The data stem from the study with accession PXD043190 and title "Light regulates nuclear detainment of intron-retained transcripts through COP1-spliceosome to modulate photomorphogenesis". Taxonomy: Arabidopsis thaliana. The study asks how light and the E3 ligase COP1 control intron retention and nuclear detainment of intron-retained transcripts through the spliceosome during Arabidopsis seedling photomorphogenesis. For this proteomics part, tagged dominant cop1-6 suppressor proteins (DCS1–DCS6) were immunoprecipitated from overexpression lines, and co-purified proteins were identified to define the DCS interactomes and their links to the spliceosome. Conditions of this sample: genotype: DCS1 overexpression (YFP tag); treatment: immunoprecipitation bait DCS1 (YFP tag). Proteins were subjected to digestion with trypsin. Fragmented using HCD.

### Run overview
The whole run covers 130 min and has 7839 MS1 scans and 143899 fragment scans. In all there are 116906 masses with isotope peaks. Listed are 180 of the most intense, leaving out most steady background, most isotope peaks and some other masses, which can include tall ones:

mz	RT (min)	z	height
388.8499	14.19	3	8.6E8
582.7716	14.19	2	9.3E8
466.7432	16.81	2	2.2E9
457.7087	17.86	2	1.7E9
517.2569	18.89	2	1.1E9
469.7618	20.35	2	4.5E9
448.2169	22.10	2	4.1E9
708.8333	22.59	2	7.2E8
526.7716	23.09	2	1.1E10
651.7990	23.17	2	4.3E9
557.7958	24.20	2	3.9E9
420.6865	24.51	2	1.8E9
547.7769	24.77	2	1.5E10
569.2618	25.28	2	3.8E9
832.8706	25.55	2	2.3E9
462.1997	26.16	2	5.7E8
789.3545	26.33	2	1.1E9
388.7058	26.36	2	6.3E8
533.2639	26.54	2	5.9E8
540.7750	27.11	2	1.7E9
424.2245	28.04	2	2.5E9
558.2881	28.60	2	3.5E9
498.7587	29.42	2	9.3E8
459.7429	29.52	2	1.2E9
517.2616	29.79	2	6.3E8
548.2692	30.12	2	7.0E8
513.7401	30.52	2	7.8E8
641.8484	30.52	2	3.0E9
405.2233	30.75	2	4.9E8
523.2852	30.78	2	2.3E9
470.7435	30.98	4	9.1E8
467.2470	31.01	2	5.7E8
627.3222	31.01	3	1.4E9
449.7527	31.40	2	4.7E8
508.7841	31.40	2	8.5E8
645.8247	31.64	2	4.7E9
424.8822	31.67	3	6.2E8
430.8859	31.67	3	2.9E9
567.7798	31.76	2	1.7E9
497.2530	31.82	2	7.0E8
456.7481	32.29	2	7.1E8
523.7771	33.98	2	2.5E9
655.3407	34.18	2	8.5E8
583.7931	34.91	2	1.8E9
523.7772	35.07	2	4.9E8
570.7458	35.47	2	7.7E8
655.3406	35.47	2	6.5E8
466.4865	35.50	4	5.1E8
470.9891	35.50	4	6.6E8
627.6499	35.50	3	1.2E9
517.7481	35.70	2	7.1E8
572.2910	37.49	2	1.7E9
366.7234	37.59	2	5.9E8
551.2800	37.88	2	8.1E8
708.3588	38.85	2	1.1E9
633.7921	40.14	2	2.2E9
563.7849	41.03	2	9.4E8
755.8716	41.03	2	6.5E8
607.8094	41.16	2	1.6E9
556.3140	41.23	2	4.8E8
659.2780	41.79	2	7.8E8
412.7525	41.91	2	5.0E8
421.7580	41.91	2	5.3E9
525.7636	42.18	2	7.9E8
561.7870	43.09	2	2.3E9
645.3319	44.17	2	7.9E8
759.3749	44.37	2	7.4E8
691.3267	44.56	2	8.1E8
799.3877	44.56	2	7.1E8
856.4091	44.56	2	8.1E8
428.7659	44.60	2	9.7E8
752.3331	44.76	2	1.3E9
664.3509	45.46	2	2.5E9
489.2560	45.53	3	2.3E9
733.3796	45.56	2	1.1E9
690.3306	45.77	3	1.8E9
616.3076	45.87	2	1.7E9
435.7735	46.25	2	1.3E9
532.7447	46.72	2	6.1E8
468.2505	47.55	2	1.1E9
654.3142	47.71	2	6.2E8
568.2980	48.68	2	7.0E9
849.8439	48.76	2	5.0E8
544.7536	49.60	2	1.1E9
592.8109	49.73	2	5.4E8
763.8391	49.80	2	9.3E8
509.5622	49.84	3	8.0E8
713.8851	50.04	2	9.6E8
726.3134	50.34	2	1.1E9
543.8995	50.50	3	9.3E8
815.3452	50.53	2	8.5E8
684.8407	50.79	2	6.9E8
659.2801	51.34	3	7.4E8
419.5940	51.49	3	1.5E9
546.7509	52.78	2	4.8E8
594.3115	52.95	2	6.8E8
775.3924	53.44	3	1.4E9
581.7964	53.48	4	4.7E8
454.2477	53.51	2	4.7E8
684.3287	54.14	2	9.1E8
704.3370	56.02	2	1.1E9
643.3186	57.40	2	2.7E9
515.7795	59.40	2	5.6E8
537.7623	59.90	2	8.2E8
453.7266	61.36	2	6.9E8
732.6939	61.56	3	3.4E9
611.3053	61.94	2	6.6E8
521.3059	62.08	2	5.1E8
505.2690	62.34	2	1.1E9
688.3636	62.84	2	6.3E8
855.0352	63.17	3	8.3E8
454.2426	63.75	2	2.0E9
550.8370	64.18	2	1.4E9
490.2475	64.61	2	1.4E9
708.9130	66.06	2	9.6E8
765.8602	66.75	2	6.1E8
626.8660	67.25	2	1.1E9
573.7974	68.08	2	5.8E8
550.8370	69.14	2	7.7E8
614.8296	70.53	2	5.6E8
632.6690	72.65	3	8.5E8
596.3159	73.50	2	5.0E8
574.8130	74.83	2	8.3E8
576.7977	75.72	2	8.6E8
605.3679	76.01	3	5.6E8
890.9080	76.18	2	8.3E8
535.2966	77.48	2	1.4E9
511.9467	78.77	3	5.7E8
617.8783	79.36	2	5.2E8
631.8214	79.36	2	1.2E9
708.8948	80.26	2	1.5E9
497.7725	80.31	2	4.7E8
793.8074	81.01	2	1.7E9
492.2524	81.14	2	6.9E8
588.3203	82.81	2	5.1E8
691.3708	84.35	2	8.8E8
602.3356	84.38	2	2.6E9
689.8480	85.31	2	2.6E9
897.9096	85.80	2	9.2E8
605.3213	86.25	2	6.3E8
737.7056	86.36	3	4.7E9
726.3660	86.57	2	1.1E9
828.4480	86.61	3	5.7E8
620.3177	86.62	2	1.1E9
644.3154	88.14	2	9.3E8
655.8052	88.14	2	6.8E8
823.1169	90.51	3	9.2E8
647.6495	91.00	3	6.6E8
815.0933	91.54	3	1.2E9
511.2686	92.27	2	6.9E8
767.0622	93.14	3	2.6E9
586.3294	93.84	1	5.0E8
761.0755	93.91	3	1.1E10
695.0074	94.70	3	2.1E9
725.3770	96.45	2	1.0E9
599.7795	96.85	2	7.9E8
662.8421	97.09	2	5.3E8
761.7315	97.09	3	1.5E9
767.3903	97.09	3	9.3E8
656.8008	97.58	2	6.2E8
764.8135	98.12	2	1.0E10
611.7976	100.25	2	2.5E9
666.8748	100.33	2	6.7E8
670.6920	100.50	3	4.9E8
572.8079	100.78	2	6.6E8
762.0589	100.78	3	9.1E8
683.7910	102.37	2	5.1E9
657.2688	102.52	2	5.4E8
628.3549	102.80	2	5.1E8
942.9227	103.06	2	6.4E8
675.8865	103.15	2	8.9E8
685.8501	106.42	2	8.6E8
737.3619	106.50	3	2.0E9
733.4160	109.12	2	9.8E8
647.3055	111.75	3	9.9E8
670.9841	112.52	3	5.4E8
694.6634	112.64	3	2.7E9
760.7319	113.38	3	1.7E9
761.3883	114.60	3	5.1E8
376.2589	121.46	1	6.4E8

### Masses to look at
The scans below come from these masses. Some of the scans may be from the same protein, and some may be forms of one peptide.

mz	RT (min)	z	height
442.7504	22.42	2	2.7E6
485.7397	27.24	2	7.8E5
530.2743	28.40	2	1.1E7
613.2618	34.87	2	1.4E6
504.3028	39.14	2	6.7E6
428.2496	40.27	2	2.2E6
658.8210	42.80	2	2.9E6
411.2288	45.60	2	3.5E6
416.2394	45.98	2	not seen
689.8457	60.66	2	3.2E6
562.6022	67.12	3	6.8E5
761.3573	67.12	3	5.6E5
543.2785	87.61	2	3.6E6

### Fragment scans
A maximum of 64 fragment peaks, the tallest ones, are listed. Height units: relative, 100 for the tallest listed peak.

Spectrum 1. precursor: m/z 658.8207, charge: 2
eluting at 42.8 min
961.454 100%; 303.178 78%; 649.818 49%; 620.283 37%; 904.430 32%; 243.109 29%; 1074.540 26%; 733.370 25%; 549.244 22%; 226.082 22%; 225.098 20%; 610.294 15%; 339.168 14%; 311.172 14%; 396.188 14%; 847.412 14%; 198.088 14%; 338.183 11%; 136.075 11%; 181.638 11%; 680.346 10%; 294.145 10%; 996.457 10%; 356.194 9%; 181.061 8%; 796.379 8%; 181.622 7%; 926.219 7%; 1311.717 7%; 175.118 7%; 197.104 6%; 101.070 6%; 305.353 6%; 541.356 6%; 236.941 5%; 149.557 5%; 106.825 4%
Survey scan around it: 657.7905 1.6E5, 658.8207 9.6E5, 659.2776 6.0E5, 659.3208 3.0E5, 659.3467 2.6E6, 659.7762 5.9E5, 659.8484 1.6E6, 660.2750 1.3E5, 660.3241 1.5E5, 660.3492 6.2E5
Fragment assignments: 175.118 -> y1 +R | 303.178 -> y2 +Q | 549.244 -> y4 +MD | 620.283 -> y5 +A | 733.370 -> y6 +L | 847.412 -> y7 +N | 904.430 -> y8 +G | 961.454 -> y9 +G | 1074.540 -> y10 +I | 243.109 -> b2 +QN | 356.194 -> b3 +I | 225.098 -> b2-H2O | 226.082 -> b2-NH3 | 338.183 -> b3-H2O | 339.168 -> b3-NH3 | 396.188 -> b4-NH3 | 996.457 -> b10-H2O | 101.070 -> a1 | 649.818 -> precursor-H2O^2
Possible sequences:
* QNIGGNLAMDQR | 99%
From: DExH-box ATP-dependent RNA helicase DExH12 (BRR2A, Q9SYP1)

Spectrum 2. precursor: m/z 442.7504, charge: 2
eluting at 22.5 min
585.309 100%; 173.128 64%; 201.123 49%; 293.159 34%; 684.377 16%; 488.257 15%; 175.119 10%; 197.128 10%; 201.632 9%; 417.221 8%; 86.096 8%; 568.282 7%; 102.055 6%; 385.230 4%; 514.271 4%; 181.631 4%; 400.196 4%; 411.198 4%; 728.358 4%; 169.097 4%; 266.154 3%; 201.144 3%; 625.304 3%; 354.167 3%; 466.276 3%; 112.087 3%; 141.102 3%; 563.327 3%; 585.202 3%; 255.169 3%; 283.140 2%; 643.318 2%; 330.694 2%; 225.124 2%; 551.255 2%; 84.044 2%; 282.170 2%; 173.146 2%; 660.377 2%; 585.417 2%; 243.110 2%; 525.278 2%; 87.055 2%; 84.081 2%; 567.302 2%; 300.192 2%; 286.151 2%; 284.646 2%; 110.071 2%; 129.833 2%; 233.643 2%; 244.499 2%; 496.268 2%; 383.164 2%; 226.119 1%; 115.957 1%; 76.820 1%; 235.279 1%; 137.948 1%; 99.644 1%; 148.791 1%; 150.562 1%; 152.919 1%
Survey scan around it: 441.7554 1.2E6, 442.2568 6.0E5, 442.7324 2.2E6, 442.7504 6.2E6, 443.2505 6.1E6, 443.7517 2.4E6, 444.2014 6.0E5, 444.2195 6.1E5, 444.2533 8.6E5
Fragment assignments: 175.119 -> y1 +R | 585.309 -> y6 | 293.159 -> y6^2 | 684.377 -> y7 +V | 201.123 -> b2 +LS | 300.192 -> b3 +V | 568.282 -> y6-NH3 | 284.646 -> y6-NH3^2 | 173.128 -> a2 | 141.102 -> internal-AP-CO | 169.097 -> internal-AP | 226.119 -> internal-GAP | 243.110 -> internal-GQG | 84.044 -> immonium Q-NH3 | 86.096 -> immonium L/I | 112.087 -> immonium R-NH3
Possible sequences:
* LSVGQGAPR | 60%
* anything else | 40%
From: Endo-1,4-beta-xylanase 3 (XYN3, F4JG10), if the peptide is right

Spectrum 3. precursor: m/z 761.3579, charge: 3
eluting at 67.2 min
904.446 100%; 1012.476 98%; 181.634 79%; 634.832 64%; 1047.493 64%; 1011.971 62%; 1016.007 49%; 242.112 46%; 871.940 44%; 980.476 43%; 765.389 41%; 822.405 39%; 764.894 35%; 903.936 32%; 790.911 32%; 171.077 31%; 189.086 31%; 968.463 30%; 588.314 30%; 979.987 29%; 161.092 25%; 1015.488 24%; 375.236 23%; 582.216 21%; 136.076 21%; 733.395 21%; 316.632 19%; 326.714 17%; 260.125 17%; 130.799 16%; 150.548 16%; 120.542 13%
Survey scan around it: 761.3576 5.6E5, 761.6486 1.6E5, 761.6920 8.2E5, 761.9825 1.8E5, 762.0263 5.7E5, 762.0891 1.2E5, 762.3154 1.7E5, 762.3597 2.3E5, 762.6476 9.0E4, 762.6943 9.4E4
Fragment assignments: 375.236 -> y3 +TVR | 634.832 -> y11^2 | 764.894 -> y13^2 +M[+15.9949]I | 822.405 -> y14^2 +D | 903.936 -> y15^2 +Y | 968.463 -> y16^2 +E | 1011.971 -> y17^2 +S | 1047.493 -> y18^2 +A | 189.086 -> b2 +TS | 260.125 -> b3 +A | 871.940 -> y15-CH4SO^2 | 1015.488 -> y18-CH4SO^2 | 171.077 -> b2-H2O | 242.112 -> b3-H2O | 161.092 -> a2 | 136.076 -> immonium Y | 765.389 -> y13^2 M+1 | 1012.476 -> y17^2 M+1
Possible sequences:
* TSASEYDM[+15.9949]IPIRPGEEDTVR | 90%
From: DExH-box ATP-dependent RNA helicase DExH12 (BRR2A, Q9SYP1)

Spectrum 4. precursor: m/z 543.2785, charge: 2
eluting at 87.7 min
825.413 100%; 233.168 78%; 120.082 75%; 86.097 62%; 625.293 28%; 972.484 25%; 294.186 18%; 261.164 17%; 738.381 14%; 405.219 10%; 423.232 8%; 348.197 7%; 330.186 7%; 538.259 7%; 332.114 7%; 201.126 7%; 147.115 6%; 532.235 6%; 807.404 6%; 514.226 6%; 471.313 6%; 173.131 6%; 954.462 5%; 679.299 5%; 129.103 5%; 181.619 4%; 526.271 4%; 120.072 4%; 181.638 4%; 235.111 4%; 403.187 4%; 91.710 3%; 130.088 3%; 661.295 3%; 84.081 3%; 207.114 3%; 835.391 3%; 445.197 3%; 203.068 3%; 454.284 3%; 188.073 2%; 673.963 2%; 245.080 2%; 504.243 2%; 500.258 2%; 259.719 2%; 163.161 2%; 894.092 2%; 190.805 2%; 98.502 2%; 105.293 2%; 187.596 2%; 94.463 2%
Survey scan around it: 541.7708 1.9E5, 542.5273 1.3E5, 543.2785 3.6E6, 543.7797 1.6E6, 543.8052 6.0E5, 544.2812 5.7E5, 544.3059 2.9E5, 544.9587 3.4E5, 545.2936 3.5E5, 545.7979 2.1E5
Fragment assignments: 147.115 -> y1 +K | 294.186 -> y2 +F | 423.232 -> y3 +E | 538.259 -> y4 +D | 625.293 -> y5 +S | 738.381 -> y6 +L | 825.413 -> y7 +S | 972.484 -> y8 +F | 261.164 -> b2 +LF | 348.197 -> b3 +S | 129.103 -> y1-H2O | 130.088 -> y1-NH3 | 405.219 -> y3-H2O | 807.404 -> y7-H2O | 330.186 -> b3-H2O | 233.168 -> a2 | 173.131 -> internal-SL-CO | 201.126 -> internal-SL | 203.068 -> internal-SD | 207.114 -> internal-FS-CO | 235.111 -> internal-FS | 245.080 -> internal-DE | 332.114 -> internal-SDE | 403.187 -> internal-SLSD | 445.197 -> internal-LSDE | 84.081 -> immonium K-NH3 | 86.097 -> immonium L/I | 120.082 -> immonium F
Possible sequences:
* LFSLSDEFK | 99%
From: DExH-box ATP-dependent RNA helicase DExH12 (BRR2A, Q9SYP1)

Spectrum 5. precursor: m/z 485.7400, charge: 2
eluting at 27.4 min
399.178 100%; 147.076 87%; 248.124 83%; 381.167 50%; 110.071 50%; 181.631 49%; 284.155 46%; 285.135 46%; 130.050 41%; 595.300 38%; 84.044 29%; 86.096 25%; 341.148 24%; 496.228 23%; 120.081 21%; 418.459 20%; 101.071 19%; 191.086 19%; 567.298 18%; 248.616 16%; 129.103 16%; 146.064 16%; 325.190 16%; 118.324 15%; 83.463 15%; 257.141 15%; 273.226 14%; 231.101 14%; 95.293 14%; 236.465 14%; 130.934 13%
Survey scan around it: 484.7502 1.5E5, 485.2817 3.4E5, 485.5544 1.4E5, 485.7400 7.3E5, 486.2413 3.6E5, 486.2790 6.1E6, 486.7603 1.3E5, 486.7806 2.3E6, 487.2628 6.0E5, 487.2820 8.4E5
Fragment assignments: 147.076 -> y1 +Q | 248.124 -> y2 +T | 285.135 -> b2 +HF | 399.178 -> b3 +N | 496.228 -> b4 +P | 248.616 -> b4^2 | 595.300 -> b5 +V | 130.050 -> y1-NH3 | 231.101 -> y2-NH3 | 381.167 -> b3-H2O | 257.141 -> a2 | 84.044 -> immonium Q-NH3 | 101.071 -> immonium Q | 110.071 -> immonium H | 120.081 -> immonium F
Possible sequences:
* HFNPVQTQ | 99%
From: DExH-box ATP-dependent RNA helicase DExH12 (BRR2A, Q9SYP1) (or a close relative)

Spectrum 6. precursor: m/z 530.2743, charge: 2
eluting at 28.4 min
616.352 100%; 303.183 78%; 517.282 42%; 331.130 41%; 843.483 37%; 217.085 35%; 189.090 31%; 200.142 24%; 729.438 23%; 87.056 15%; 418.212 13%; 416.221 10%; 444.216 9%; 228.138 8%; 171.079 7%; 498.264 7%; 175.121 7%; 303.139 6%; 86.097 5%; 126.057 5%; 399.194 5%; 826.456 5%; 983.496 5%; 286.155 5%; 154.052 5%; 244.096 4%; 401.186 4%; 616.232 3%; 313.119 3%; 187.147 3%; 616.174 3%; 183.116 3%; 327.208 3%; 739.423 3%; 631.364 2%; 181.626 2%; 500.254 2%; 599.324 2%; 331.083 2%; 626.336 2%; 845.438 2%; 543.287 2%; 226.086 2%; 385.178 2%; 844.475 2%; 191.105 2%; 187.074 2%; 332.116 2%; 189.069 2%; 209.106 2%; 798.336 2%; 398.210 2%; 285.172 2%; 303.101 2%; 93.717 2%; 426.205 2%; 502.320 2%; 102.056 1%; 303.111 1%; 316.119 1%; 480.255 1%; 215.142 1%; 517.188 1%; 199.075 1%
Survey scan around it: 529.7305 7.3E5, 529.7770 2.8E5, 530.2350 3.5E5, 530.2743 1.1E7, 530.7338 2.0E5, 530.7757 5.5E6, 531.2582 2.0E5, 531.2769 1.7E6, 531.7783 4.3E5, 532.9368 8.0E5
Fragment assignments: 175.121 -> y1 +R | 303.183 -> y2 +Q | 418.212 -> y3 +D | 517.282 -> y4 +V | 616.352 -> y5 +V | 729.438 -> y6 +I | 843.483 -> y7 +N | 217.085 -> b2 +SE | 331.130 -> b3 +N | 444.216 -> b4 +I | 543.287 -> b5 +V | 285.172 -> y2-H2O | 286.155 -> y2-NH3 | 401.186 -> y3-NH3 | 500.254 -> y4-NH3 | 599.324 -> y5-NH3 | 826.456 -> y7-NH3 | 199.075 -> b2-H2O | 313.119 -> b3-H2O | 426.205 -> b4-H2O | 189.090 -> a2 | 303.139 -> a3 | 416.221 -> a4 | 200.142 -> internal-NI-CO | 226.086 -> internal-EN-H2O | 228.138 -> internal-NI | 244.096 -> internal-EN | 327.208 -> internal-NIV | 86.097 -> immonium L/I | 87.056 -> immonium N | 102.056 -> immonium E
Possible sequences:
* SENIVVDQR | 99%
From: Probable cinnamyl alcohol dehydrogenase 9 (CAD9, P42734)

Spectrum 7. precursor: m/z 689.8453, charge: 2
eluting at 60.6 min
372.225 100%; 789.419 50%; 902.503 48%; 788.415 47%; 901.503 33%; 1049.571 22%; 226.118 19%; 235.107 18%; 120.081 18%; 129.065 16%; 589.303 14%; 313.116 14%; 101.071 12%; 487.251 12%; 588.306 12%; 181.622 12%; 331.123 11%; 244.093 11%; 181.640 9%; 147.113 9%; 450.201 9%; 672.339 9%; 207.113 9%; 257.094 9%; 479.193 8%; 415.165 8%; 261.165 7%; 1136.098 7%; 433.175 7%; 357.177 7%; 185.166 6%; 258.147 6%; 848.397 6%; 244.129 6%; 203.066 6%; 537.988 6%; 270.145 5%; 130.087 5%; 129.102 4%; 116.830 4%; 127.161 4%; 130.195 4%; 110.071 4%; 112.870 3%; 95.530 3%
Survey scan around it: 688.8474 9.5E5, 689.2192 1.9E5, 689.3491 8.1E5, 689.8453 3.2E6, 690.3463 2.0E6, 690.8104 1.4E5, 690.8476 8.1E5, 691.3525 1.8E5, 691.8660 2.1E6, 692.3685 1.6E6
Fragment assignments: 147.113 -> y1 +K | 372.225 -> y3 +PQ | 487.251 -> y4 +D | 588.306 -> y5 +T | 788.415 -> y7 +VT | 901.503 -> y8 +L | 129.065 -> b2 +GA | 244.093 -> b3 +D | 331.123 -> b4 +S | 129.102 -> y1-H2O | 130.087 -> y1-NH3 | 258.147 -> y2-NH3 | 313.116 -> b4-H2O | 672.339 -> b7-H2O | 101.071 -> a2 | 203.066 -> internal-DS | 207.113 -> internal-SF-CO | 226.118 -> internal-PQ | 235.107 -> internal-SF | 120.081 -> immonium F
Possible sequences:
* GADSFLVTTDPQK | 99%
From: Probable cinnamyl alcohol dehydrogenase 9 (CAD9, P42734)

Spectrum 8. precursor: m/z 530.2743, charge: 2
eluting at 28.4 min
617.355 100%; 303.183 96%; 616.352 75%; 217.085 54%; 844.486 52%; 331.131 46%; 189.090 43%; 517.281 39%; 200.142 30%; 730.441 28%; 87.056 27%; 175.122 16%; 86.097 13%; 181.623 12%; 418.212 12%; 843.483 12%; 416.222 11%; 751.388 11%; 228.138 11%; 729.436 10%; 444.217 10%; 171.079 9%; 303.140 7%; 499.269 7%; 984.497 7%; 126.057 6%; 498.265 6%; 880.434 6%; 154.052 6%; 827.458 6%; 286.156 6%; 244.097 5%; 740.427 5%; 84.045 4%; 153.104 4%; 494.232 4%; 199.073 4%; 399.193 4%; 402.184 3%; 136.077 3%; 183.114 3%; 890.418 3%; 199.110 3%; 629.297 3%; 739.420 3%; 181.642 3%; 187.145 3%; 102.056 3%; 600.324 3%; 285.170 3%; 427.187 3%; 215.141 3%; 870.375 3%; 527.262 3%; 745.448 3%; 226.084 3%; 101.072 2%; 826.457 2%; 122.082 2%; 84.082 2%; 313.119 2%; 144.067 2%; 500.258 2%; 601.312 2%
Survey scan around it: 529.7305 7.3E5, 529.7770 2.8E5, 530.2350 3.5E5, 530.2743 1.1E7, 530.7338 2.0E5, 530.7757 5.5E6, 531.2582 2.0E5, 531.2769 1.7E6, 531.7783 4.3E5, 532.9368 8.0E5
The same precursor as scan 6 and at about the same time. The peaks in common include scan 6's b4, y1, y2, y3, y4, y5, y6 and y7.
Fragment assignments: 175.122 -> y1 +R | 303.183 -> y2 +Q | 418.212 -> y3 +D | 517.281 -> y4 +V | 616.352 -> y5 +V | 729.436 -> y6 +I | 843.483 -> y7 +N | 217.085 -> b2 +SE | 331.131 -> b3 +N | 444.217 -> b4 +I | 285.170 -> y2-H2O | 286.156 -> y2-NH3 | 499.269 -> y4-H2O | 500.258 -> y4-NH3 | 826.457 -> y7-NH3 | 199.073 -> b2-H2O | 313.119 -> b3-H2O | 427.187 -> b4-NH3 | 189.090 -> a2 | 416.222 -> a4 | 200.142 -> internal-NI-CO | 226.084 -> internal-EN-H2O | 228.138 -> internal-NI | 244.097 -> internal-EN | 84.045 -> immonium E-H2O | 86.097 -> immonium L/I | 87.056 -> immonium N | 101.072 -> immonium Q | 102.056 -> immonium E
Possible sequences:
* SENIVVDQR | 99%
From: Probable cinnamyl alcohol dehydrogenase 9 (CAD9, P42734)

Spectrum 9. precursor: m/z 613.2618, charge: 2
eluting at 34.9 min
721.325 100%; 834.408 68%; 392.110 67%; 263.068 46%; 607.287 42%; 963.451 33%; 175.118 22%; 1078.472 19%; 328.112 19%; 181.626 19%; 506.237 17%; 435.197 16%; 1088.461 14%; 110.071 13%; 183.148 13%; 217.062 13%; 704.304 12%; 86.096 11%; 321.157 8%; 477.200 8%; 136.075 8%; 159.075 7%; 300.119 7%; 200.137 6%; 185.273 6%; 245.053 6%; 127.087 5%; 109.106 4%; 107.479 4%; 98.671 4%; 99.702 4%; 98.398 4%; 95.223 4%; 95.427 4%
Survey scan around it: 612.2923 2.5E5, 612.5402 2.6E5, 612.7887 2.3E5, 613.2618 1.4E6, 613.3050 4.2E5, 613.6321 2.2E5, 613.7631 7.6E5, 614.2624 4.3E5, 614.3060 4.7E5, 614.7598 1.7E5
Fragment assignments: 175.118 -> y1 +R | 435.197 -> y3 +ME | 506.237 -> y4 +A | 607.287 -> y5 +T | 721.325 -> y6 +N | 834.408 -> y7 +I | 963.451 -> y8 +E | 1078.472 -> y9 +D | 263.068 -> b2 +M[+15.9949]D | 392.110 -> b3 +E | 704.304 -> y6-NH3 | 328.112 -> b3-CH4SO | 86.096 -> immonium L/I
Possible sequences:
* M[+15.9949]DEINTAMER | 99%
From: Probable cinnamyl alcohol dehydrogenase 9 (CAD9, P42734)

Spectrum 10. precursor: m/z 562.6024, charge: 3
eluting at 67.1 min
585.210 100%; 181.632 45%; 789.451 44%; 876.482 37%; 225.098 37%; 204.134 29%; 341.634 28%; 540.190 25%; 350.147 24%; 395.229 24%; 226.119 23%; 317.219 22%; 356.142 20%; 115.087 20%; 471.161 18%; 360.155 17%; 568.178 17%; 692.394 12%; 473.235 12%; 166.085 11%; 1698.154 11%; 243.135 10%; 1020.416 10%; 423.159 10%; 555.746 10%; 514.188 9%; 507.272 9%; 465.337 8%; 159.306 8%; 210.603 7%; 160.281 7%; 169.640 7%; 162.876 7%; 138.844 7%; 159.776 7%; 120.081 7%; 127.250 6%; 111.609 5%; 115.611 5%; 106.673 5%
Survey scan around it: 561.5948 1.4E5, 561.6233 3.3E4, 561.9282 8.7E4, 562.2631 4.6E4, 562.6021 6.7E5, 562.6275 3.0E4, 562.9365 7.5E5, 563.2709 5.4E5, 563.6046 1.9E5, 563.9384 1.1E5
Fragment assignments: 204.134 -> y2 +GK | 317.219 -> y3 +L | 692.394 -> y6 +DFL | 789.451 -> y7 +P | 395.229 -> y7^2 | 876.482 -> y8 +S | 225.098 -> b2 +SH | 356.142 -> b3 +M | 471.161 -> b4 +D | 585.210 -> b5 +N | 341.634 -> b6^2 +P | 568.178 -> b5-NH3 | 226.119 -> internal-PQ | 360.155 -> internal-PDF | 120.081 -> immonium F
Possible sequences:
* SHMDNPQSPDFLLGK | 99%
From: DExH-box ATP-dependent RNA helicase DExH12 (BRR2A, Q9SYP1)

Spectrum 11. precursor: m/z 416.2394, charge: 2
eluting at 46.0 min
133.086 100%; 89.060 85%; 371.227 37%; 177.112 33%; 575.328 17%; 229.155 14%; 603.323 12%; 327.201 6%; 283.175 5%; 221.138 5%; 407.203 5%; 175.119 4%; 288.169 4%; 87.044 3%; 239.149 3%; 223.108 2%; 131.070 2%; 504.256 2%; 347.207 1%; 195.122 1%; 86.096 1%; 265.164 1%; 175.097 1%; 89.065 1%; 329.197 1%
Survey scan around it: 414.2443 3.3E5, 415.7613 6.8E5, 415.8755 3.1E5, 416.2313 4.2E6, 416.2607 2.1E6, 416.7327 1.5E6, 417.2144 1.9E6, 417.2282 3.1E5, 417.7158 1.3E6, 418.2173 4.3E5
Fragment assignments: 229.155 -> y2 +PL | 407.203 -> b3 +SYR | 504.256 -> b4 +P | 603.323 -> b5 +V | 223.108 -> a2 | 575.328 -> a5 | 86.096 -> immonium L/I
Possible sequences:
* SYRPVPL | 50%
* anything else | 50%
From: DExH-box ATP-dependent RNA helicase DExH12 (BRR2A, Q9SYP1) (or a close relative), if the peptide is right

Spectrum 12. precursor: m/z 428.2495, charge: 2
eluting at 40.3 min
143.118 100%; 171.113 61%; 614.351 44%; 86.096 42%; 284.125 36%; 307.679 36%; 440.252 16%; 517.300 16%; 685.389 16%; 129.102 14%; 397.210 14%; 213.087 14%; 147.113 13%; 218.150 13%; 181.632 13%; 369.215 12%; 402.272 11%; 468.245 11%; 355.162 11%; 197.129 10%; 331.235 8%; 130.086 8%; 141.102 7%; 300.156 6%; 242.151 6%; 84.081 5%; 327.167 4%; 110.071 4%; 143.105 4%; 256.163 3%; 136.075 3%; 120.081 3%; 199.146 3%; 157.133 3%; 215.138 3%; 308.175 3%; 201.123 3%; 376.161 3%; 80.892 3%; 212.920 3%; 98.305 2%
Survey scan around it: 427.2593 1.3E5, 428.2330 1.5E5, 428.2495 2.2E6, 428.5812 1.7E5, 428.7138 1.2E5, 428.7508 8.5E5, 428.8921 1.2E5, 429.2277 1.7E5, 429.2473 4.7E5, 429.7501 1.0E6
Fragment assignments: 147.113 -> y1 +K | 218.150 -> y2 +A | 331.235 -> y3 +L | 402.272 -> y4 +A | 517.300 -> y5 +D | 614.351 -> y6 +P | 307.679 -> y6^2 | 685.389 -> y7 +A | 171.113 -> b2 +GL | 242.151 -> b3 +A | 129.102 -> y1-H2O | 130.086 -> y1-NH3 | 201.123 -> y2-NH3 | 143.118 -> a2 | 213.087 -> internal-PD | 284.125 -> internal-APD | 300.156 -> internal-DAL | 355.162 -> internal-APDA | 397.210 -> internal-LAPD | 468.245 -> internal-PDALA | 84.081 -> immonium K-NH3 | 86.096 -> immonium L/I
Possible sequences:
* GLAPDALAK | 99%
From: DExH-box ATP-dependent RNA helicase DExH12 (BRR2A, Q9SYP1)

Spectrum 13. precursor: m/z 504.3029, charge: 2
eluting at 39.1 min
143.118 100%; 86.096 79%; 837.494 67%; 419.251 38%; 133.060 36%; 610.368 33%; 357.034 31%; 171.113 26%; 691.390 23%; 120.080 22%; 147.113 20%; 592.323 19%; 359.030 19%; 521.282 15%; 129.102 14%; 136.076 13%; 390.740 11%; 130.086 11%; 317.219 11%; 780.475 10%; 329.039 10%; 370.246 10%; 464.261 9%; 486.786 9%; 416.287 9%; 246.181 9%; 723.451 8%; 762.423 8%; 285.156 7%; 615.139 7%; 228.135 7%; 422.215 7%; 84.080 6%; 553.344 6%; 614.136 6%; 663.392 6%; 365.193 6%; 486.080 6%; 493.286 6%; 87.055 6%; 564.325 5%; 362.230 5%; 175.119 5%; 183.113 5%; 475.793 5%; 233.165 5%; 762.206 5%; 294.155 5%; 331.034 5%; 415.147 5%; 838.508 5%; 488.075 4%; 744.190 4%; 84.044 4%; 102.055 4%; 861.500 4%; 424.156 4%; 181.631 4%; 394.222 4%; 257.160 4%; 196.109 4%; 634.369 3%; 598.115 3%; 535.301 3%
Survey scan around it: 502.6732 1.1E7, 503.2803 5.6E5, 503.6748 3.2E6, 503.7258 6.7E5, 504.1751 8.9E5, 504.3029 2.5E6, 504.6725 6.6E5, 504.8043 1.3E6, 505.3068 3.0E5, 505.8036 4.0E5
Fragment assignments: 147.113 -> y1 +K | 246.181 -> y2 +V | 317.219 -> y3 +A | 416.287 -> y4 +V | 553.344 -> y5 +H | 610.368 -> y6 +G | 723.451 -> y7 +L | 362.230 -> y7^2 | 780.475 -> y8 +G | 390.740 -> y8^2 | 837.494 -> y9 +G | 419.251 -> y9^2 | 475.793 -> y10^2 +L | 171.113 -> b2 +GL | 228.135 -> b3 +G | 285.156 -> b4 +G | 592.323 -> b7 +LGH | 691.390 -> b8 +V | 762.423 -> b9 +A | 861.500 -> b10 +V | 129.102 -> y1-H2O | 130.086 -> y1-NH3 | 143.118 -> a2 | 257.160 -> a4 | 564.325 -> a7 | 663.392 -> a8 | 294.155 -> internal-GHV | 365.193 -> internal-GLGH | 84.080 -> immonium K-NH3 | 86.096 -> immonium L/I
Possible sequences:
* GLGGLGHVAVK | 99%
From: Probable cinnamyl alcohol dehydrogenase 9 (CAD9, P42734) (or a close relative)

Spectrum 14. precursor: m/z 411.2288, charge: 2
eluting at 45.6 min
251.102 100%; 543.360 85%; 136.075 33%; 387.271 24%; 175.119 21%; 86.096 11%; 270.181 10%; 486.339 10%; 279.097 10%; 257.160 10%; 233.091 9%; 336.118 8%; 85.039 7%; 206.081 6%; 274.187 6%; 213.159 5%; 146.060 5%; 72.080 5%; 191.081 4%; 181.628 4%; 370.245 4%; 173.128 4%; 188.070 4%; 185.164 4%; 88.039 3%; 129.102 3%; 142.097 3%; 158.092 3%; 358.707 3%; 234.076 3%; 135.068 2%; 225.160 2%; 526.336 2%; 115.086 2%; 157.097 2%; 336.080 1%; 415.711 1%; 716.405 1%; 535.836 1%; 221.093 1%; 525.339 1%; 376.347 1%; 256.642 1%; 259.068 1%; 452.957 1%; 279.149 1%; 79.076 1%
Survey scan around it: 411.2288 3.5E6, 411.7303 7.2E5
Fragment assignments: 175.119 -> y1 +R | 274.187 -> y2 +V | 387.271 -> y3 +I | 486.339 -> y4 +V | 543.360 -> y5 +G | 279.097 -> b2 +DY | 336.118 -> b3 +G | 158.092 -> y1-NH3 | 257.160 -> y2-NH3 | 370.245 -> y3-NH3 | 526.336 -> y5-NH3 | 88.039 -> a1 | 251.102 -> a2 | 129.102 -> internal-GV-CO | 157.097 -> internal-GV | 185.164 -> internal-VI-CO | 213.159 -> internal-VI | 221.093 -> internal-YG | 270.181 -> internal-GVI | 72.080 -> immonium V | 86.096 -> immonium L/I | 136.075 -> immonium Y
Possible sequences:
* DYGVIVR | 98%
From: DExH-box ATP-dependent RNA helicase DExH12 (BRR2A, Q9SYP1)

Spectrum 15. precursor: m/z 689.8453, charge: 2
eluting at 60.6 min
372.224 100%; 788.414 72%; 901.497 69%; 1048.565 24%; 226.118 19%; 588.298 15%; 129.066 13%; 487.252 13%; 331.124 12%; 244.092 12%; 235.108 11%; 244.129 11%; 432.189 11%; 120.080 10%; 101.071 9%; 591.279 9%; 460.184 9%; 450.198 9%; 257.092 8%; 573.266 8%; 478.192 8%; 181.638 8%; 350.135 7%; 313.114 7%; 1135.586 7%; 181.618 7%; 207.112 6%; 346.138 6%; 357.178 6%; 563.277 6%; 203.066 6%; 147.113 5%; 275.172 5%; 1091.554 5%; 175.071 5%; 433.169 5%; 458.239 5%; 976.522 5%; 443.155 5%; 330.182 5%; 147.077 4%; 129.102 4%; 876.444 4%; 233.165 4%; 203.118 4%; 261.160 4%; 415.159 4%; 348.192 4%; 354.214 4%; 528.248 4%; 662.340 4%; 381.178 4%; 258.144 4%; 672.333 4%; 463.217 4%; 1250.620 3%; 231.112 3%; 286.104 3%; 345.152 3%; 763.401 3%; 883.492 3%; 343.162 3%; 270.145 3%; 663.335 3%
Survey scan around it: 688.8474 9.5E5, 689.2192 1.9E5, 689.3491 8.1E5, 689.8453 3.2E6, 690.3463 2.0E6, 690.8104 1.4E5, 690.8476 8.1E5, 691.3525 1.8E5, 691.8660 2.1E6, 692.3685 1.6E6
The same precursor as scan 7 and at about the same time. The peaks in common include that scan's b3, b4, y1, y3, y4, y5, y7 and y8.
Fragment assignments: 147.113 -> y1 +K | 275.172 -> y2 +Q | 372.224 -> y3 +P | 487.252 -> y4 +D | 588.298 -> y5 +T | 788.414 -> y7 +VT | 901.497 -> y8 +L | 1048.565 -> y9 +F | 1250.620 -> y11 +DS | 129.066 -> b2 +GA | 244.092 -> b3 +D | 331.124 -> b4 +S | 478.192 -> b5 +F | 591.279 -> b6 +L | 129.102 -> y1-H2O | 258.144 -> y2-NH3 | 354.214 -> y3-H2O | 883.492 -> y8-H2O | 313.114 -> b4-H2O | 460.184 -> b5-H2O | 573.266 -> b6-H2O | 672.333 -> b7-H2O | 101.071 -> a2 | 450.198 -> a5 | 175.071 -> internal-DS-CO | 203.066 -> internal-DS | 207.112 -> internal-SF-CO | 226.118 -> internal-PQ | 233.165 -> internal-FL-CO | 235.108 -> internal-SF | 261.160 -> internal-FL | 330.182 -> internal-SFL-H2O | 348.192 -> internal-SFL | 350.135 -> internal-DSF | 463.217 -> internal-DSFL | 120.080 -> immonium F
Possible sequences:
* GADSFLVTTDPQK | 99%
From: Probable cinnamyl alcohol dehydrogenase 9 (CAD9, P42734)

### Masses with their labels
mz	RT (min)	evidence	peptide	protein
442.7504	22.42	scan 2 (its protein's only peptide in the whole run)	LSVGQGAPR (uncertain)	XYN3, if the peptide is right (rests on one peptide)
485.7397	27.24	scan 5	HFNPVQTQ	BRR2A (or a close relative)
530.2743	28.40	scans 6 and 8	SENIVVDQR	CAD9
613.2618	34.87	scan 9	M[+15.9949]DEINTAMER	CAD9
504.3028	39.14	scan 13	GLGGLGHVAVK	CAD9 (or a close relative)
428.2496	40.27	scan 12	GLAPDALAK	BRR2A
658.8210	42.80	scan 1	QNIGGNLAMDQR	BRR2A
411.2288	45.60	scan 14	DYGVIVR	BRR2A
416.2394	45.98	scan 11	SYRPVPL (uncertain)	BRR2A (or a close relative), if the peptide is right
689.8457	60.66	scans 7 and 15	GADSFLVTTDPQK	CAD9
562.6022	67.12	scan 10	SHMDNPQSPDFLLGK	BRR2A
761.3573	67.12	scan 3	TSASEYDM[+15.9949]IPIRPGEEDTVR	BRR2A
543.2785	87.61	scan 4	LFSLSDEFK	BRR2A

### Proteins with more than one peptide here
- Scans 1, 3, 4, 5, 10, 12 and 14: 7 peptides of DExH-box ATP-dependent RNA helicase DExH12 (BRR2A, Q9SYP1). These scans cover residues 585-591, 961-969, 1041-1049, 1350-1357, 1606-1620, 1877-1896 and 1929-1940 of its 2171 residues. 1 of the peptides could also come from a close relative. Scan 11 may belong here too.
- Scans 6, 7, 8, 9, 13 and 15: 4 peptides of Probable cinnamyl alcohol dehydrogenase 9 (CAD9, P42734). These scans cover residues 139-147, 191-201, 228-240 and 330-339 of its 360 residues. 1 of the peptides could also come from a close relative.